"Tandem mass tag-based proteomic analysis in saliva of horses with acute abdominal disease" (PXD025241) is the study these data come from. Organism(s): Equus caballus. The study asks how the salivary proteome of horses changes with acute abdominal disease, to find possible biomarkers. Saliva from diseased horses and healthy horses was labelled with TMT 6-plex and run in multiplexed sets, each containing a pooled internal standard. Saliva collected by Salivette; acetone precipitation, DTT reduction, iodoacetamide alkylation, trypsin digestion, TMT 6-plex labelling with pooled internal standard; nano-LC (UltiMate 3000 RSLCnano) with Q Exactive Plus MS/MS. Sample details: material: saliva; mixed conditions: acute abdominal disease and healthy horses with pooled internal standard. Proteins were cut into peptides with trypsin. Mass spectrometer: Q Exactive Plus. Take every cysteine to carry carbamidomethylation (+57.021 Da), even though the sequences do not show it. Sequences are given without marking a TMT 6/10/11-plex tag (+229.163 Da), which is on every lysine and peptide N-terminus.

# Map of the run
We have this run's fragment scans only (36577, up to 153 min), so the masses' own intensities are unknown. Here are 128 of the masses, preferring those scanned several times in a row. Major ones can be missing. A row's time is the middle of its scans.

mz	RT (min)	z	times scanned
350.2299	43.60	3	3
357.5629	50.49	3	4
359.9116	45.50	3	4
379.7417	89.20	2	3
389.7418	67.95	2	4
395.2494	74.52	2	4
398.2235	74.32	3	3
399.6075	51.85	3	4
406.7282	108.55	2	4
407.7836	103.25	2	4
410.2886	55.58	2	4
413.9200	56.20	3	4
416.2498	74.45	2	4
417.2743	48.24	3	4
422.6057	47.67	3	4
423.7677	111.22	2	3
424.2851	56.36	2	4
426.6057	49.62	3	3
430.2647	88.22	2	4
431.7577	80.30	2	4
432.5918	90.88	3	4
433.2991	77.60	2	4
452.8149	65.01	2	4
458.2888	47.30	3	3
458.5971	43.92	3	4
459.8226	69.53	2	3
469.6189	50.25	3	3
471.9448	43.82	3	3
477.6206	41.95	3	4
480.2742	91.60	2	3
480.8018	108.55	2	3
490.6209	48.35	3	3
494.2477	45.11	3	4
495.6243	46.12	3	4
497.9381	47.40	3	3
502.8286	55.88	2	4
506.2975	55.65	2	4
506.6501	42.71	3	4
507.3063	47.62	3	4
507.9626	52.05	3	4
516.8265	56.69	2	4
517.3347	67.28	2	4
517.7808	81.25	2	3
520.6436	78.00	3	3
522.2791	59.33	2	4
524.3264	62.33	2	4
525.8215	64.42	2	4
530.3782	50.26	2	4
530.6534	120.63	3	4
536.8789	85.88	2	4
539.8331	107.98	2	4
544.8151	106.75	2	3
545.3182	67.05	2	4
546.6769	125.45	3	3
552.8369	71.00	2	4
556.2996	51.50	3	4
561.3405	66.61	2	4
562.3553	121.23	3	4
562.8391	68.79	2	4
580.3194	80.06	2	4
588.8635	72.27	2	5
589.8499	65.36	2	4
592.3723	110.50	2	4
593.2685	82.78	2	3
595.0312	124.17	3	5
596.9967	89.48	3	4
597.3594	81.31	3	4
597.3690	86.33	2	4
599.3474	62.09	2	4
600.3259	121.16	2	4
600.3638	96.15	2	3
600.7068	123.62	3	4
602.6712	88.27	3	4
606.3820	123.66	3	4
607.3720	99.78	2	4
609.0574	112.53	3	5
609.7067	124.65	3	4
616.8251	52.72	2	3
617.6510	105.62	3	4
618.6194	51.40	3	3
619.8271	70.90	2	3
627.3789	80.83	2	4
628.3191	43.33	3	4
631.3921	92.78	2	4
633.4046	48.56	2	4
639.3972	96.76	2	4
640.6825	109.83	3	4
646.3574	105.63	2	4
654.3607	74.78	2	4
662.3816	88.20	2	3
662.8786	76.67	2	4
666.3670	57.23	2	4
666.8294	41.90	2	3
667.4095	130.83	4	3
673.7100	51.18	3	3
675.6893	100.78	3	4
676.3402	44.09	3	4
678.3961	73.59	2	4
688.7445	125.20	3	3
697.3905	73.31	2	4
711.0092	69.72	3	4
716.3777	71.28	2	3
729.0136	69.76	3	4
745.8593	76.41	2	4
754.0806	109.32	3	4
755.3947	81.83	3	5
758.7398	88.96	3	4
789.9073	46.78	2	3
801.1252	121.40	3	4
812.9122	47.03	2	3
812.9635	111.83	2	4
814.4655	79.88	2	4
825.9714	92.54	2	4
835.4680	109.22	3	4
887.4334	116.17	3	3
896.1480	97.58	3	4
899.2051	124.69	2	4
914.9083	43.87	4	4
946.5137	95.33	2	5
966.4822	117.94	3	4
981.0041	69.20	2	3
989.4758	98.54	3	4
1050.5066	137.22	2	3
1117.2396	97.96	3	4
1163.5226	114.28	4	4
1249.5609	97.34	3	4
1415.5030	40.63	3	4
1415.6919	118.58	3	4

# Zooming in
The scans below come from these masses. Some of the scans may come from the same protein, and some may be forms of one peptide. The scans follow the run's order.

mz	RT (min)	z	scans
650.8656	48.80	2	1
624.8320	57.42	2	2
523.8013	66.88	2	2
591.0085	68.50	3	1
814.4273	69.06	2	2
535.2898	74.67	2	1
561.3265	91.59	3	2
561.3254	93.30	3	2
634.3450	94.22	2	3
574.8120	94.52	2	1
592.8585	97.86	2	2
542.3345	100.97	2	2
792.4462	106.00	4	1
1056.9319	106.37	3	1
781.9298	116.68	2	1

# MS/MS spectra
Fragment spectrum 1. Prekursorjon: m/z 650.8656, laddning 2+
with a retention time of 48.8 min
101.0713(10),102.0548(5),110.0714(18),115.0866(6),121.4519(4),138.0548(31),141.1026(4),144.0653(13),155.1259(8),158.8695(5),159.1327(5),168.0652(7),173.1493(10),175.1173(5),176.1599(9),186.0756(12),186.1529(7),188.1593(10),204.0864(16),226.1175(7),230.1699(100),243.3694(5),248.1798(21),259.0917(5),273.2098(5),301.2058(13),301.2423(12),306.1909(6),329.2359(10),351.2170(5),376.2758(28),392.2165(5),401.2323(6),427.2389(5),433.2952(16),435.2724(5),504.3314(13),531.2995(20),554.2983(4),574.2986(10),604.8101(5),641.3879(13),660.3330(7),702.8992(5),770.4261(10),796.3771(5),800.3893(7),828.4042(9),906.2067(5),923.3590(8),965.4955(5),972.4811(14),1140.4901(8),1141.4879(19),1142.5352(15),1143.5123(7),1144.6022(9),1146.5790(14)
Matched peaks: y(1) +K = 376.2758, y(2) +G = 433.2952, y(3) +A = 504.3314, y(4) +H = 641.3879, y(5) +E = 770.4261, y(7) +SD = 972.4811, b(1) +V = 329.2359, b(3) +SD = 531.2995, b(4) +E = 660.3330, a(1) = 301.2423, imm E = 102.0548, imm H = 110.0714, tag ion = 230.1699
Best match: VSDEHAGK
P(correct): 0.99
Protein: Fc gamma binding protein (FCGBP, A0A3Q2I7S8)

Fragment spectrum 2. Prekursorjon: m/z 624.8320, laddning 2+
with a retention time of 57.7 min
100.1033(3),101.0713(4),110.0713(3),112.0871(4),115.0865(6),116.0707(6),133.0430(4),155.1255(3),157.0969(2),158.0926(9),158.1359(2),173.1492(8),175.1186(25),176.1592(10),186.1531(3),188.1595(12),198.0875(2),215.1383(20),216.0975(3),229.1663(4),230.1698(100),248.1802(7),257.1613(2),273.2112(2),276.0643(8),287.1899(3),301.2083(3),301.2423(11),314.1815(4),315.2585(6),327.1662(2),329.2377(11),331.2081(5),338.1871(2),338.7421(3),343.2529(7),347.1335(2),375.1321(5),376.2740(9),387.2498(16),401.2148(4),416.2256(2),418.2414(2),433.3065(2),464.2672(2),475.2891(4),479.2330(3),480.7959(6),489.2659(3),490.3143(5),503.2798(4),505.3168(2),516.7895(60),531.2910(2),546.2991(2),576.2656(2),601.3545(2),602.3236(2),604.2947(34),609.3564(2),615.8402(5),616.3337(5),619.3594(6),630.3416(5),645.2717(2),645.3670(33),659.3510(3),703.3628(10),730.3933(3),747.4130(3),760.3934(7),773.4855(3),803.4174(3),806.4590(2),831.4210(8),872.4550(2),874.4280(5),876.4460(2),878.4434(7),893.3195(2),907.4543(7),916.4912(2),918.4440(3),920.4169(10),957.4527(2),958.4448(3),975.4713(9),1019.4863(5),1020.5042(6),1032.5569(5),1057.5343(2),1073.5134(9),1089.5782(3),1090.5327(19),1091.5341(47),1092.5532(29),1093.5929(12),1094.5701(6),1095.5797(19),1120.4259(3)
Matched peaks: y(1) +R = 175.1186, y(3) +GV = 331.2081, y(4) +S = 418.2414, y(5) +Q = 546.2991, y(6) +V = 645.3670, y(7) +D = 760.3934, y(8) +C = 920.4169, b(1) +V = 329.2377, b(2) +C = 489.2659, b(3) +D = 604.2947, b(4) +V = 703.3628, b(5) +Q = 831.4210, b(7) +SG = 975.4713, y(1)-NH3 = 158.0926, y(2)-NH3 = 257.1613, y(3)-NH3 = 314.1815, y(4)-NH3 = 401.2148, b(7)-NH3 = 958.4448, a(1) = 301.2423, int(CDV) = 375.1321, imm Q = 101.0713, imm R-NH3 = 112.0871, imm C(cam) = 133.0430, tag ion = 230.1698
Best match: VCDVQSGVR
P(correct): 0.99
Protein: Fc gamma binding protein (FCGBP, A0A3Q2I7S8)

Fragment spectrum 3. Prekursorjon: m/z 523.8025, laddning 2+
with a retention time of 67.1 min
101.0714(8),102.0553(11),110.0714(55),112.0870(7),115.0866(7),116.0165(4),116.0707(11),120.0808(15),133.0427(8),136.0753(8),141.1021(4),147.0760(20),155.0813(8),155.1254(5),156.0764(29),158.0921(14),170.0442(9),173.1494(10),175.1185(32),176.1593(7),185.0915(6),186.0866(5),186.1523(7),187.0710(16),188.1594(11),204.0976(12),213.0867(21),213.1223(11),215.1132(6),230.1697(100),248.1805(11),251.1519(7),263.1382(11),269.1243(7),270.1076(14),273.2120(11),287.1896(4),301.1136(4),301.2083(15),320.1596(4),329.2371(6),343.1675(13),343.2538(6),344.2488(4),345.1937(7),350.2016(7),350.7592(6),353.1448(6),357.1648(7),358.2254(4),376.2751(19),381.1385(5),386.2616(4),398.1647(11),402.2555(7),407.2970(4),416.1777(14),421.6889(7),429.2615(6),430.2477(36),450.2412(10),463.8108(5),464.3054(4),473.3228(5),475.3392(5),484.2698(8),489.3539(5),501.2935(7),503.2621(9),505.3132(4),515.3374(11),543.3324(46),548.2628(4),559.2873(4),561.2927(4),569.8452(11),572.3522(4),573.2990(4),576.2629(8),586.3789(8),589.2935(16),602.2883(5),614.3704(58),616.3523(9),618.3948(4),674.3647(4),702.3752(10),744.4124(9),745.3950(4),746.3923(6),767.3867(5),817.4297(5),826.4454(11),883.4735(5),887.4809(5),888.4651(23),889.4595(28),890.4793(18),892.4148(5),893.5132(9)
Matched peaks: y(1) +R = 175.1185, y(7) = 746.3923, b(1) +A = 301.2083, b(3) +AG = 429.2615, b(4) +C = 589.2935, b(5) +L = 702.3752, y(1)-NH3 = 158.0921, y(2)-NH3 = 215.1132, a(1) = 273.2120, a(2) = 344.2488, imm R-NH3 = 112.0870, imm C(cam) = 133.0427, tag ion = 230.1697
Best match: AAGCLLGR
P(correct): 0.50
Protein: Fc gamma binding protein (FCGBP, A0A3Q2I7S8), if the peptide is right

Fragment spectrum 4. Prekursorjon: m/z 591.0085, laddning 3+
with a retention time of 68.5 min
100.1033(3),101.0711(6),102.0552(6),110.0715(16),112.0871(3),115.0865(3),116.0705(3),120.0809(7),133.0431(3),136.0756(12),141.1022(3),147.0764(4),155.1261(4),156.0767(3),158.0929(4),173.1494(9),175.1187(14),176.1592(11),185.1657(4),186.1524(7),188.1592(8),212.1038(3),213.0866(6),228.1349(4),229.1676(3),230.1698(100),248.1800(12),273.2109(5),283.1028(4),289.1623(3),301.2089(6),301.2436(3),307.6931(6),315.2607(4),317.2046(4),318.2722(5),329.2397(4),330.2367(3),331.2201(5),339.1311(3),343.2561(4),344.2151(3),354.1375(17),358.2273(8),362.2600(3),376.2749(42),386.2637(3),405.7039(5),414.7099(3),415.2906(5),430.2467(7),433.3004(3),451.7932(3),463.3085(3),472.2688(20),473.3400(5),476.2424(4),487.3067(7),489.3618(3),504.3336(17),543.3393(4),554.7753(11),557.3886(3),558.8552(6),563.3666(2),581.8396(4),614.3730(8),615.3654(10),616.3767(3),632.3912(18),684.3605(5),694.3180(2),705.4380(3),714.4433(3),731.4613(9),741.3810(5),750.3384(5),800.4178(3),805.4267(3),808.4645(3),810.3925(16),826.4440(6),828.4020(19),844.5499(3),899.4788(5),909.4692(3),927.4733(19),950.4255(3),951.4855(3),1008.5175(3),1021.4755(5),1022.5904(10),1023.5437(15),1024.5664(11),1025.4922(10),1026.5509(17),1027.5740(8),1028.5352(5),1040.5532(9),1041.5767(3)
Matched peaks: y(1) +K = 376.2749, y(2) +Q = 504.3336, y(3) +Q = 632.3912, y(4) +V = 731.4613, y(5) +L = 844.5499, b(1) +Q = 358.2273, b(2) +N = 472.2688, b(5) +PDG = 741.3810, b(6) +S = 828.4020, b(7) +V = 927.4733, b(8) +L = 1040.5532, y(2)-NH3 = 487.3067, y(3)-NH3 = 615.3654, y(4)-NH3 = 714.4433, b(6)-H2O = 810.3925, b(7)-H2O = 909.4692, a(1) = 330.2367, a(7) = 899.4788, imm Q = 101.0711, tag ion = 230.1698
Best match: QNPDGSVLVQQK
P(correct): 0.99
Protein: Fc gamma binding protein (FCGBP, A0A3Q2I7S8)

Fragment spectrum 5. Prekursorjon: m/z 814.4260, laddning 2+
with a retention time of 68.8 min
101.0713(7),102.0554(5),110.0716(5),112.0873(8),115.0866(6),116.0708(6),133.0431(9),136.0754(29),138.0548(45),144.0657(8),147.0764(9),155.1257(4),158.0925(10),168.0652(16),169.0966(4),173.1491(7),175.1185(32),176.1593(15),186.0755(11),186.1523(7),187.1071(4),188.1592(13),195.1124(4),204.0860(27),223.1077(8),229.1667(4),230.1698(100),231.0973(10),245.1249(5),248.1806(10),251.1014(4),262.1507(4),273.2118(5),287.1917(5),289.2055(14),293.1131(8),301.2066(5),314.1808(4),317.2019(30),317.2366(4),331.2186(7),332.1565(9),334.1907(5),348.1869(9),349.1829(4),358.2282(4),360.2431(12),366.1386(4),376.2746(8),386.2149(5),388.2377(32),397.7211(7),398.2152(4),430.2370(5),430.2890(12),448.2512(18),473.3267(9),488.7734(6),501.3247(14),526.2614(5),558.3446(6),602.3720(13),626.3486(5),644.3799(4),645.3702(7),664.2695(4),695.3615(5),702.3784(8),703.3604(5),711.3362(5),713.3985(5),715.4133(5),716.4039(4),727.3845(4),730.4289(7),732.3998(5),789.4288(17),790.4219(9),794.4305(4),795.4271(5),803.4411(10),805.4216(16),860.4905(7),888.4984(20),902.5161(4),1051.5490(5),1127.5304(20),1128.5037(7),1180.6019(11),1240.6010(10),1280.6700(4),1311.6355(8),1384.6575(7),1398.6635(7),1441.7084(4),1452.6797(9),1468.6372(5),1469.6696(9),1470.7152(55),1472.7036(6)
Matched peaks: y(1) +R = 175.1185, y(2) +S = 262.1507, y(3) +S = 349.1829, y(4) +V = 448.2512, y(11) = 1127.5304, y(12) +I = 1240.6010, b(1) +S = 317.2019, b(2) +A = 388.2377, b(3) +I = 501.3247, b(4) +G = 558.3446, b(5) +S = 645.3702, b(6) +S = 732.3998, b(7) +G = 789.4288, b(8) +V = 888.4984, b(9) +Y = 1051.5490, b(10) +E = 1180.6019, y(1)-NH3 = 158.0925, y(2)-NH3 = 245.1249, y(3)-NH3 = 332.1565, y(4)-H2O = 430.2370, a(1) = 289.2055, a(2) = 360.2431, a(3) = 473.3267, precursor-H2O++ = 805.4216, imm E = 102.0554, imm R-NH3 = 112.0873, imm Y = 136.0754, tag ion = 230.1698
Best match: SAIGSSGVYEVSSR
P(correct): 0.99
Protein: Fc gamma binding protein (FCGBP, A0A3Q2I7S8)

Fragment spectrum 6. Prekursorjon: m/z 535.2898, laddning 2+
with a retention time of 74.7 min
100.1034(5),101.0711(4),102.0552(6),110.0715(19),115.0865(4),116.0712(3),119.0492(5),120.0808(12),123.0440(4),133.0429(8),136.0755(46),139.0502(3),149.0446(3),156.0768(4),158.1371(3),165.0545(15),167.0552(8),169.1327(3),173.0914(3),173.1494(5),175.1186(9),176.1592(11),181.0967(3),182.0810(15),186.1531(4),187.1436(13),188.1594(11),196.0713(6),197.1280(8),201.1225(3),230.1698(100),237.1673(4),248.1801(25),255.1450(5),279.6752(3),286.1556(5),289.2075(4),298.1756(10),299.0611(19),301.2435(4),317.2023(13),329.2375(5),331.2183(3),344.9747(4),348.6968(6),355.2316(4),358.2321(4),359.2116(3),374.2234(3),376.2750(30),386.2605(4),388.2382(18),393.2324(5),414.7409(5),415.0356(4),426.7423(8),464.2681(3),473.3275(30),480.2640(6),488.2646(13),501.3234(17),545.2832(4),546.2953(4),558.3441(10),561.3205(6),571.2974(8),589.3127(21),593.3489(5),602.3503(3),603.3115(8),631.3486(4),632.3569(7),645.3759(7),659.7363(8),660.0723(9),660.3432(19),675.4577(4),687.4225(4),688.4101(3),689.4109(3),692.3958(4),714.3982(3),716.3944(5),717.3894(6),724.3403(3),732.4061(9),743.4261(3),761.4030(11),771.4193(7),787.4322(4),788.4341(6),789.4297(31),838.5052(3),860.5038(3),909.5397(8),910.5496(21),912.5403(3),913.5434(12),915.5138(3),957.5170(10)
Against scan 5, the neutral mass is about 558.27 Da lighter. Recurring here: scan 5's b(1), b(2), b(3), b(4), b(5), b(6) and b(7).
Matched peaks: y(1) +Y = 182.0810, b(1) +S = 317.2023, b(2) +A = 388.2382, b(3) +I = 501.3234, b(4) +G = 558.3441, b(5) +S = 645.3759, b(6) +S = 732.4061, b(7) +G = 789.4297, b(6)-H2O = 714.3982, b(7)-H2O = 771.4193, a(1) = 289.2075, a(3) = 473.3275, imm Y = 136.0755, tag ion = 230.1698
Best match: SAIGSSGVY
P(correct): 0.99
Protein: Fc gamma binding protein (FCGBP, A0A3Q2I7S8)

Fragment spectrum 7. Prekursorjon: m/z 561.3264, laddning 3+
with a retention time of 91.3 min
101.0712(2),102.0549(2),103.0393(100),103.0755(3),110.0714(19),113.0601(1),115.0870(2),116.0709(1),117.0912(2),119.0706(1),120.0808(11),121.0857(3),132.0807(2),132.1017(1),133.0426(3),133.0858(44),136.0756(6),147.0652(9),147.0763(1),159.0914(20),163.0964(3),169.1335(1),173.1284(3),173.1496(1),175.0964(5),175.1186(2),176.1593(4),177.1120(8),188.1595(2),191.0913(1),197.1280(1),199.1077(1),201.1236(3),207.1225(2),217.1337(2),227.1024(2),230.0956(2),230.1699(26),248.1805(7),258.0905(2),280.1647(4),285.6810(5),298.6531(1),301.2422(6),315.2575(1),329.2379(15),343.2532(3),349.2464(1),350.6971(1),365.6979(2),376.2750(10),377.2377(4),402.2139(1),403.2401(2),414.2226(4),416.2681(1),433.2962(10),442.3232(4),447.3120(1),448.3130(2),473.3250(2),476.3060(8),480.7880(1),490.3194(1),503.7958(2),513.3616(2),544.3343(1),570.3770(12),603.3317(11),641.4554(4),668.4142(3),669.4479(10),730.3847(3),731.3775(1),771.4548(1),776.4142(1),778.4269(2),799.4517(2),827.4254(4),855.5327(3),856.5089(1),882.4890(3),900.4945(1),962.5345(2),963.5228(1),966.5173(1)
Matched peaks: y(1) +K = 376.2750, y(2) +G = 433.2962, y(3)++ +H = 285.6810, y(4) +C = 730.3847, y(4)++ = 365.6979, y(5)++ +P = 414.2226, b(1) +V = 329.2379, b(2) +L = 442.3232, b(3) +A = 513.3616, b(4) +G = 570.3770, b(5) +V = 669.4479, b(6) +W = 855.5327, y(2)-NH3 = 416.2681, a(1) = 301.2422, a(5) = 641.4554, imm H = 110.0714, imm C(cam) = 133.0426, imm W = 159.0914, tag ion = 230.1699
Best match: VLAGVWPCHGK
P(correct): 0.99
Protein: Fc gamma binding protein (FCGBP, A0A3Q2I7S8)

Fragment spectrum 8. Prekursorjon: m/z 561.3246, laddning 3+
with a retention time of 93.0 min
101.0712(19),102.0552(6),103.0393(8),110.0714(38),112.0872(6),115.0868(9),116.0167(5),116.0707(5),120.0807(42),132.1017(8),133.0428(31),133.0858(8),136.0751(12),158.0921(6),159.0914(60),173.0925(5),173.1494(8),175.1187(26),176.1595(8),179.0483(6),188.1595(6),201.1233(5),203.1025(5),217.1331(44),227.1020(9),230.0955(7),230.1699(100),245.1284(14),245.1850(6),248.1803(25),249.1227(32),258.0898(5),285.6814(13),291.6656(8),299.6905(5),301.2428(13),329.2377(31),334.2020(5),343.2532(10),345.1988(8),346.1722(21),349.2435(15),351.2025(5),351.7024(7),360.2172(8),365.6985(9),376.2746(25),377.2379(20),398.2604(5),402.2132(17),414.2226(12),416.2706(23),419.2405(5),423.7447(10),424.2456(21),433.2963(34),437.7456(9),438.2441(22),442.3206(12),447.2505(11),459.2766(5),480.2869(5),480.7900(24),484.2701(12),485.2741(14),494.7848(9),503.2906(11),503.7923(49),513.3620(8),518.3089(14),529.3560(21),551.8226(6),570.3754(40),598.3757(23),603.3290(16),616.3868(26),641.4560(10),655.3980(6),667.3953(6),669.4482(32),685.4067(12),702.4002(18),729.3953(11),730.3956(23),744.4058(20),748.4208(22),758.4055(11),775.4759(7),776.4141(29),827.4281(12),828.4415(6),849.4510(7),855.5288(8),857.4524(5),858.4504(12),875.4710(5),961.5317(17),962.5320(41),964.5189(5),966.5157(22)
Same precursor as scan 7, but 2 min later. Recurring here: scan 7's b(4), b(5), b(6), y(1), y(2), y(3)++, y(4)++ and y(5)++.
Matched peaks: y(1) +K = 376.2746, y(2) +G = 433.2963, y(3)++ +H = 285.6814, y(4)++ +C = 365.6985, y(5) +P = 827.4281, y(5)++ = 414.2226, b(1) +V = 329.2377, b(2) +L = 442.3206, b(3) +A = 513.3620, b(4) +G = 570.3754, b(5) +V = 669.4482, b(6) +W = 855.5288, y(2)-NH3 = 416.2706, a(1) = 301.2428, a(5) = 641.4560, imm H = 110.0714, imm C(cam) = 133.0428, imm W = 159.0914, tag ion = 230.1699
Best match: VLAGVWPCHGK
P(correct): 0.99
Protein: Fc gamma binding protein (FCGBP, A0A3Q2I7S8)

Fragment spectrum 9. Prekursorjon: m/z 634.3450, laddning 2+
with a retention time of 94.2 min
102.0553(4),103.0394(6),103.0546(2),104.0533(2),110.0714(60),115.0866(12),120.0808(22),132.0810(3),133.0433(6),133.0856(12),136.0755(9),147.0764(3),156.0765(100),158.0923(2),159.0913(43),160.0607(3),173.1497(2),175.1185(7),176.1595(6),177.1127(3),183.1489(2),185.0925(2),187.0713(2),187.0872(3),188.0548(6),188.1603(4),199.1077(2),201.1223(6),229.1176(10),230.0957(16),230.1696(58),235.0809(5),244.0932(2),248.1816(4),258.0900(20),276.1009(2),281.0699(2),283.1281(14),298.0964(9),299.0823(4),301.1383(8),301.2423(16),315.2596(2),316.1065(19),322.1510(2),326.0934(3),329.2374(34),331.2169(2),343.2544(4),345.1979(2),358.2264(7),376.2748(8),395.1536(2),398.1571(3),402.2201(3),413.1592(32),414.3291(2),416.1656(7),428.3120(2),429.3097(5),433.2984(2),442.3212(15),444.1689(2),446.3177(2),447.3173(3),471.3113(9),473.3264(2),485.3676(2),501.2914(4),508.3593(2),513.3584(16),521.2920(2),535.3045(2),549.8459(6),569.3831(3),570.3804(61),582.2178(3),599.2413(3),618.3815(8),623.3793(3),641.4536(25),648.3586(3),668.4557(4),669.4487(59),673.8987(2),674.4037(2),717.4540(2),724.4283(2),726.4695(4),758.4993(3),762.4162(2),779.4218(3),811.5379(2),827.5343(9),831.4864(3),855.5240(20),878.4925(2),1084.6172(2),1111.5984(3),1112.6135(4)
Against scan 8, the neutral mass is about 414.28 Da lighter. Recurring here: scan 8's b(1), b(2), b(3), b(4), b(5) and b(6). Moved by the same mass: that scan's y(5) to 413.1592 (y(3) here).
Matched peaks: y(1) +H = 156.0765, y(2) +C = 316.1065, y(3) +P = 413.1592, y(4) +W = 599.2413, b(1) +V = 329.2374, b(2) +L = 442.3212, b(3) +A = 513.3584, b(4) +G = 570.3804, b(5) +V = 669.4487, b(6) +W = 855.5240, b(8) +PC = 1112.6135, y(2)-H2O = 298.0964, a(1) = 301.2423, a(2) = 414.3291, a(3) = 485.3676, a(5) = 641.4536, a(6) = 827.5343, a(8) = 1084.6172, int(PC-CO) = 230.0957, int(PC) = 258.0900, int(WPC) = 444.1689, imm H = 110.0714, imm C(cam) = 133.0433, imm W = 159.0913, tag ion = 230.1696
Best match: VLAGVWPCH
P(correct): 0.99
Protein: Fc gamma binding protein (FCGBP, A0A3Q2I7S8)

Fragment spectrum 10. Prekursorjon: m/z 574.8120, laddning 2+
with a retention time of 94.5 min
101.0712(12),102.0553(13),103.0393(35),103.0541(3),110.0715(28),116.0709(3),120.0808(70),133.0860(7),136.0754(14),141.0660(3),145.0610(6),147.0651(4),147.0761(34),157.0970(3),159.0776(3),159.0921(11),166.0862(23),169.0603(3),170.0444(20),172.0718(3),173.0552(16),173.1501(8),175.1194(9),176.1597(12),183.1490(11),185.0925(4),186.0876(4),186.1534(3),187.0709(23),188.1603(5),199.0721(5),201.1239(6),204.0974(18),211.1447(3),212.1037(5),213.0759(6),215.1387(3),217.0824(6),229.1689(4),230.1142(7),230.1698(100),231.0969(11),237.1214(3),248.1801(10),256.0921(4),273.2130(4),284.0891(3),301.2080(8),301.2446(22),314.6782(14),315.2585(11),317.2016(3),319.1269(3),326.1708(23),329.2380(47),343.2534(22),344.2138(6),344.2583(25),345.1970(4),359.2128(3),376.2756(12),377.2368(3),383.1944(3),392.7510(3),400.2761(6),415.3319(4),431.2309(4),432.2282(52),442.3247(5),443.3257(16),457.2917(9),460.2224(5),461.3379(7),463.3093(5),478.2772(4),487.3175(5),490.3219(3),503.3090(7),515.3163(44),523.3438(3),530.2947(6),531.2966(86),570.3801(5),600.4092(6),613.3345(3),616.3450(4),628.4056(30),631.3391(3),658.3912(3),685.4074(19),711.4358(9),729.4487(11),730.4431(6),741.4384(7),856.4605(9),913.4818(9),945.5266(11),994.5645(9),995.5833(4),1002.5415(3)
Matched peaks: y(1) +Q = 147.0761, y(2) +G = 204.0974, y(3) +D = 319.1269, b(1) +V = 329.2380, b(2) +W = 515.3163, b(3) +L = 628.4056, b(4) +T = 729.4487, b(6) +TD = 945.5266, b(7) +G = 1002.5415, y(2)-H2O = 186.0876, y(2)-NH3 = 187.0709, b(4)-H2O = 711.4358, a(1) = 301.2446, a(2) = 487.3175, a(3) = 600.4092, imm Q = 101.0712, imm W = 159.0921, tag ion = 230.1698
Best match: VWLTTDGQ
P(correct): 0.99
Protein: Fc gamma binding protein (FCGBP, A0A3Q2I7S8)

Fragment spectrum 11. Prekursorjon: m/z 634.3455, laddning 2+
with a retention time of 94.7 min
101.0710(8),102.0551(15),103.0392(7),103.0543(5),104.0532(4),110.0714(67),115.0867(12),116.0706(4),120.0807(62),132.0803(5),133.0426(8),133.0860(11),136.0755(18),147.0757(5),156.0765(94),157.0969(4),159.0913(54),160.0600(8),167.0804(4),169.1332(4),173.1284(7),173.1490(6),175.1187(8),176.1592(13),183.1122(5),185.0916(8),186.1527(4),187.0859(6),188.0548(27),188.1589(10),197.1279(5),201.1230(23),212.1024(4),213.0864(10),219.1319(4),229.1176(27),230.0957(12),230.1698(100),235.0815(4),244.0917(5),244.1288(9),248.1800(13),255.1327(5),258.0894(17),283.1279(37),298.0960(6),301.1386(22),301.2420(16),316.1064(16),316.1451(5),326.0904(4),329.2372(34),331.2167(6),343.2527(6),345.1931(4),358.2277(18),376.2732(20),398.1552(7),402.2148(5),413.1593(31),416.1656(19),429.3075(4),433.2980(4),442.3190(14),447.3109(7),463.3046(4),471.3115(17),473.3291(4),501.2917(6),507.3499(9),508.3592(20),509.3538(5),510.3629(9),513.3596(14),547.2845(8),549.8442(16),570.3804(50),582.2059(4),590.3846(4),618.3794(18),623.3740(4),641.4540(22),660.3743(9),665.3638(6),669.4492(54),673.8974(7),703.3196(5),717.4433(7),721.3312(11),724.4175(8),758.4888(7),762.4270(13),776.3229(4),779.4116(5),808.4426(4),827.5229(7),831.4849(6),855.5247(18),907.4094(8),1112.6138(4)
Same precursor as scan 9. The peaks in common include scan 9's b(3), b(4), b(5), b(6), b(8), y(1), y(2) and y(3).
Matched peaks: y(1) +H = 156.0765, y(2) +C = 316.1064, y(3) +P = 413.1593, b(1) +V = 329.2372, b(2) +L = 442.3190, b(3) +A = 513.3596, b(4) +G = 570.3804, b(5) +V = 669.4492, b(6) +W = 855.5247, b(8) +PC = 1112.6138, y(2)-H2O = 298.0960, a(1) = 301.2420, a(5) = 641.4540, imm H = 110.0714, imm C(cam) = 133.0426, imm W = 159.0913, tag ion = 230.1698
Best match: VLAGVWPCH
P(correct): 0.99
Protein: Fc gamma binding protein (FCGBP, A0A3Q2I7S8)

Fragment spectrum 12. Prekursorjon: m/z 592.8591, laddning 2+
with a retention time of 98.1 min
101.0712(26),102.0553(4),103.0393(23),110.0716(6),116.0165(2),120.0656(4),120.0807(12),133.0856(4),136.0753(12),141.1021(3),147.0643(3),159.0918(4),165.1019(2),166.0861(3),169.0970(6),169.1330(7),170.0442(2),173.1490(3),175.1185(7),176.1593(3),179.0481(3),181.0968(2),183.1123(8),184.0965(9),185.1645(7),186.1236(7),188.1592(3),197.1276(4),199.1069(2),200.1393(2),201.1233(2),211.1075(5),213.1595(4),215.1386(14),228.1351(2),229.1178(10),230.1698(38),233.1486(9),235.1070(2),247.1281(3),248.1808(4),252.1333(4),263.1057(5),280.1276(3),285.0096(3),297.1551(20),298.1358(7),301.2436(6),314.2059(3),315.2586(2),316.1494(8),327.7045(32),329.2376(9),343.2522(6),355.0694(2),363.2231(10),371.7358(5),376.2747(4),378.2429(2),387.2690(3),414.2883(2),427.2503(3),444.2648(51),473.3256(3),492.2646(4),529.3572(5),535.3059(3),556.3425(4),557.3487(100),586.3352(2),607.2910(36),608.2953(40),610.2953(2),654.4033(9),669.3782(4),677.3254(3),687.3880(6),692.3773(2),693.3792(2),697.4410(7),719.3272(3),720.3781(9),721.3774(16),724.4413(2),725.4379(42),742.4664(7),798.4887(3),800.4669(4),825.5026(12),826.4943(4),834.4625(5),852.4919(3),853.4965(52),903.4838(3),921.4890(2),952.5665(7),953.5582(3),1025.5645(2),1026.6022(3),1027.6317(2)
Matched peaks: y(1) +T = 120.0656, y(2) +L = 233.1486, b(1) +V = 329.2376, b(2) +D = 444.2648, b(3) +L = 557.3487, b(4) +P = 654.4033, b(5) +A = 725.4379, b(6) +Q = 853.4965, b(7) +V = 952.5665, y(1)-H2O = 102.0553, y(2)-H2O = 215.1386, y(3)-H2O = 314.2059, a(1) = 301.2436, a(3) = 529.3572, a(5) = 697.4410, a(6) = 825.5026, int(PAQ) = 297.1551, imm Q = 101.0712, tag ion = 230.1698
Best match: VDLPAQVLT
P(correct): 0.99
Protein: Fc gamma binding protein (FCGBP, A0A3Q2I7S8)

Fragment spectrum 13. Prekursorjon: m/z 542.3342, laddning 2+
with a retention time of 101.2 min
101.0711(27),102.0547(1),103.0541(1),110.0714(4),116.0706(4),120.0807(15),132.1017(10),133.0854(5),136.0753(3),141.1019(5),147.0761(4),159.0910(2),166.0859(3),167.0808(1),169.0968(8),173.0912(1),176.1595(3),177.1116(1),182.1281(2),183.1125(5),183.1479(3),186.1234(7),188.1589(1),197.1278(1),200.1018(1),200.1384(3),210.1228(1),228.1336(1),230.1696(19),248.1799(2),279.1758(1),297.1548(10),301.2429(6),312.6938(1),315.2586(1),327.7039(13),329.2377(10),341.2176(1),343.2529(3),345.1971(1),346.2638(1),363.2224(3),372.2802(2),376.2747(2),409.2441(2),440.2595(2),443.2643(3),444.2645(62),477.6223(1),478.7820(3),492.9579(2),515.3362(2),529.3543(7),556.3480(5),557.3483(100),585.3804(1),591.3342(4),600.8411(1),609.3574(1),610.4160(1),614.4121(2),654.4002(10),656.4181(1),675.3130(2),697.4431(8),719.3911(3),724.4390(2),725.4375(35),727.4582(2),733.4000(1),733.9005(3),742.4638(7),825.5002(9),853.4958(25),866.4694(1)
Against scan 12, the neutral mass is about 101.05 Da lighter. Shared peaks include that scan's b(1), b(2), b(3), b(4), b(5) and b(6). Shifted by that mass: scan 12's y(2) to 132.1017 (y(1) here).
Matched peaks: y(1) +L = 132.1017, b(1) +V = 329.2377, b(2) +D = 444.2645, b(3) +L = 557.3483, b(4) +P = 654.4002, b(5) +A = 725.4375, b(6) +Q = 853.4958, y(3)-H2O = 341.2176, a(1) = 301.2429, a(3) = 529.3543, a(5) = 697.4431, a(6) = 825.5002, int(PA-CO) = 141.1019, int(PA) = 169.0968, int(AQ) = 200.1018, int(QV-CO) = 200.1384, int(QV) = 228.1336, int(PAQ) = 297.1548, imm Q = 101.0711, tag ion = 230.1696
Best match: VDLPAQVL
P(correct): 0.99
Protein: Fc gamma binding protein (FCGBP, A0A3Q2I7S8)

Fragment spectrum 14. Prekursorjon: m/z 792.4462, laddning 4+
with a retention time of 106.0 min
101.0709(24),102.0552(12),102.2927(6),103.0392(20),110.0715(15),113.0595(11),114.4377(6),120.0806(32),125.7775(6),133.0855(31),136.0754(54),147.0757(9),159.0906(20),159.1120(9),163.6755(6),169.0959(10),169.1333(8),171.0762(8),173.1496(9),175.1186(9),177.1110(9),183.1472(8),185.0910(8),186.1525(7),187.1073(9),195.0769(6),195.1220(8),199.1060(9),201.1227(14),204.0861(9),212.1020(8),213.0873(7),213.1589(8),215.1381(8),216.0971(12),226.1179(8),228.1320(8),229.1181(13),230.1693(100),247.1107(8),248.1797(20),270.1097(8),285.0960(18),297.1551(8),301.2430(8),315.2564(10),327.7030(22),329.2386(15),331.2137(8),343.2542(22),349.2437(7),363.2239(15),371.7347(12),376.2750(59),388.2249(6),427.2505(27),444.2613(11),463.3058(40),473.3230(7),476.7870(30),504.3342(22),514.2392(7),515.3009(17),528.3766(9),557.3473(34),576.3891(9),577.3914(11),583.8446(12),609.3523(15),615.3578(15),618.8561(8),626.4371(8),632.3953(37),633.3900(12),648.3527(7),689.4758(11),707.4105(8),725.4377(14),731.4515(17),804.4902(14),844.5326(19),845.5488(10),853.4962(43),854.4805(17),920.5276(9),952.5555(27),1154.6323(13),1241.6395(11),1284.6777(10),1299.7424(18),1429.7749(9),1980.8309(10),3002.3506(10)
Against scan 4, the neutral mass is about 1395.75 Da heavier. Shared peaks include scan 4's y(1), y(2), y(3), y(4) and y(5).
Matched peaks: y(1) +K = 376.2750, y(2) +Q = 504.3342, y(3) +Q = 632.3953, y(4) +V = 731.4515, y(5) +L = 844.5326, y(10) = 1299.7424, b(1) +V = 329.2386, b(2) +D = 444.2613, b(3) +L = 557.3473, b(5) +PA = 725.4377, b(6) +Q = 853.4962, b(7) +V = 952.5555, y(3)-NH3 = 615.3578, a(1) = 301.2430, int(PDG) = 270.1097, int(PAQ) = 297.1551, imm Q = 101.0709, tag ion = 230.1693
Best match: VDLPAQVLTSVSVSQNPDGSVLVQQK
P(correct): 0.99
Protein: Fc gamma binding protein (FCGBP, A0A3Q2I7S8)

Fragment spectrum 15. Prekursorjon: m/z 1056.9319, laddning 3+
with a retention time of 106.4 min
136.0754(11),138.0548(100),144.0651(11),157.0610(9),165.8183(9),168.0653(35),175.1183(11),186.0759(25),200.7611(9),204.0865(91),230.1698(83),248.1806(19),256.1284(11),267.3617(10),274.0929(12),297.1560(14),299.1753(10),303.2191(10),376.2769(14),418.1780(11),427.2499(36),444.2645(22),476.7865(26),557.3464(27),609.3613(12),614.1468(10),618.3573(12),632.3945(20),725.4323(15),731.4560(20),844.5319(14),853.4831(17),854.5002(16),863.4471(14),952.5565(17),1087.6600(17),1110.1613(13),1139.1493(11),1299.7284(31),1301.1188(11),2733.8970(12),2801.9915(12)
Matched peaks: y(1) +K = 376.2769, y(3) +QQ = 632.3945, y(4) +V = 731.4560, y(5) +L = 844.5319, y(8) +GSV = 1087.6600, y(10) +PD = 1299.7284, b(2) +VD = 444.2645, b(3) +L = 557.3464, b(5) +PA = 725.4323, b(6) +Q = 853.4831, b(7) +V = 952.5565, int(PAQ) = 297.1560, tag ion = 230.1698
Best match: VDLPAQVLTSVSVSQNPDGSVLVQQK as its M+2 isotope
P(correct): 0.90
Protein: Fc gamma binding protein (FCGBP, A0A3Q2I7S8)

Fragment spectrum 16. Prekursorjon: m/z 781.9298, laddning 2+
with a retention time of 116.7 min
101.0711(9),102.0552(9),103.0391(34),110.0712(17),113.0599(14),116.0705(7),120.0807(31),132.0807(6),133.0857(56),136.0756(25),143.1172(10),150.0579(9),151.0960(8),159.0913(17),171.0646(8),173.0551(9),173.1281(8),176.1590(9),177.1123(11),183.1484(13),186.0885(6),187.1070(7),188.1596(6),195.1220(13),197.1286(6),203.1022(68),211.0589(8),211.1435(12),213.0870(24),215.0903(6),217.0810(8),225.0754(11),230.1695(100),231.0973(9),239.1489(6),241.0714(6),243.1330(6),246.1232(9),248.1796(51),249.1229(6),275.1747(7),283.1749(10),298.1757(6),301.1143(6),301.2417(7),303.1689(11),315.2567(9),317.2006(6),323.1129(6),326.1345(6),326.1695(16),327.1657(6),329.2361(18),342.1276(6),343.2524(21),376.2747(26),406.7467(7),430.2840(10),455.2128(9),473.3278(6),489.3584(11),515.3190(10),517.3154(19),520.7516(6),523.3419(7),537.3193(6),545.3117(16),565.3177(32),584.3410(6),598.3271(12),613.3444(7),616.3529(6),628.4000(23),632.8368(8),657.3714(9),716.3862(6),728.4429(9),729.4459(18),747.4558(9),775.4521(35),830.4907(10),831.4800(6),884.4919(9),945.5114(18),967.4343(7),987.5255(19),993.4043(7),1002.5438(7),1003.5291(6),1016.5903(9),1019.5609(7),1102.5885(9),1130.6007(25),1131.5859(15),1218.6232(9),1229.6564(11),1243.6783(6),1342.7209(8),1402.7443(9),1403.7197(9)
Against scan 10, this peptide measures about 414.24 Da heavier. The peaks in common include scan 10's b(1), b(2), b(3), b(4), b(6) and b(7).
Matched peaks: y(1) +M = 150.0579, y(2) +V = 249.1229, b(1) +V = 329.2361, b(2) +W = 515.3190, b(3) +L = 628.4000, b(4) +T = 729.4459, b(5) +T = 830.4907, b(6) +D = 945.5114, b(7) +G = 1002.5438, b(8) +Q = 1130.6007, b(9) +L = 1243.6783, a(1) = 301.2417, imm Q = 101.0711, imm W = 159.0913, tag ion = 230.1695
Best match: VWLTTDGQLAVM
P(correct): 0.90
Protein: Fc gamma binding protein (FCGBP, A0A3Q2I7S8)

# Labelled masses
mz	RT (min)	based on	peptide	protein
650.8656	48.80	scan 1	VSDEHAGK	FCGBP
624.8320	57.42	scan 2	VCDVQSGVR	FCGBP
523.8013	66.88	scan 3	AAGCLLGR (only a guess)	FCGBP, if the peptide is right
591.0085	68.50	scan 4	QNPDGSVLVQQK	FCGBP
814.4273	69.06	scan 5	SAIGSSGVYEVSSR	FCGBP
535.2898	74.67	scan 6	SAIGSSGVY	FCGBP
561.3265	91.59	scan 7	VLAGVWPCHGK	FCGBP
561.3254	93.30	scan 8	VLAGVWPCHGK	FCGBP
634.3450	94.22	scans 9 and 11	VLAGVWPCH	FCGBP
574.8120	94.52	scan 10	VWLTTDGQ	FCGBP
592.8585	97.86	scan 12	VDLPAQVLT	FCGBP
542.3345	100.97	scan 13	VDLPAQVL	FCGBP
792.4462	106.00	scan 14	VDLPAQVLTSVSVSQNPDGSVLVQQK	FCGBP
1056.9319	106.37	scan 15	VDLPAQVLTSVSVSQNPDGSVLVQQK as its M+2 isotope	FCGBP
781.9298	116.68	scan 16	VWLTTDGQLAVM	FCGBP

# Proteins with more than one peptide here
- Scans 1, 2, 4, 5, 6, 7, 8, 9, 10, 11, 12, 13, 14, 15 and 16: 12 peptides of Fc gamma binding protein (FCGBP, A0A3Q2I7S8). These scans cover residues 2515-2523, 2548-2561, 2574-2584, 2615-2640 and 2645-2664 of its 2702 residues. Scan 3 may belong here too.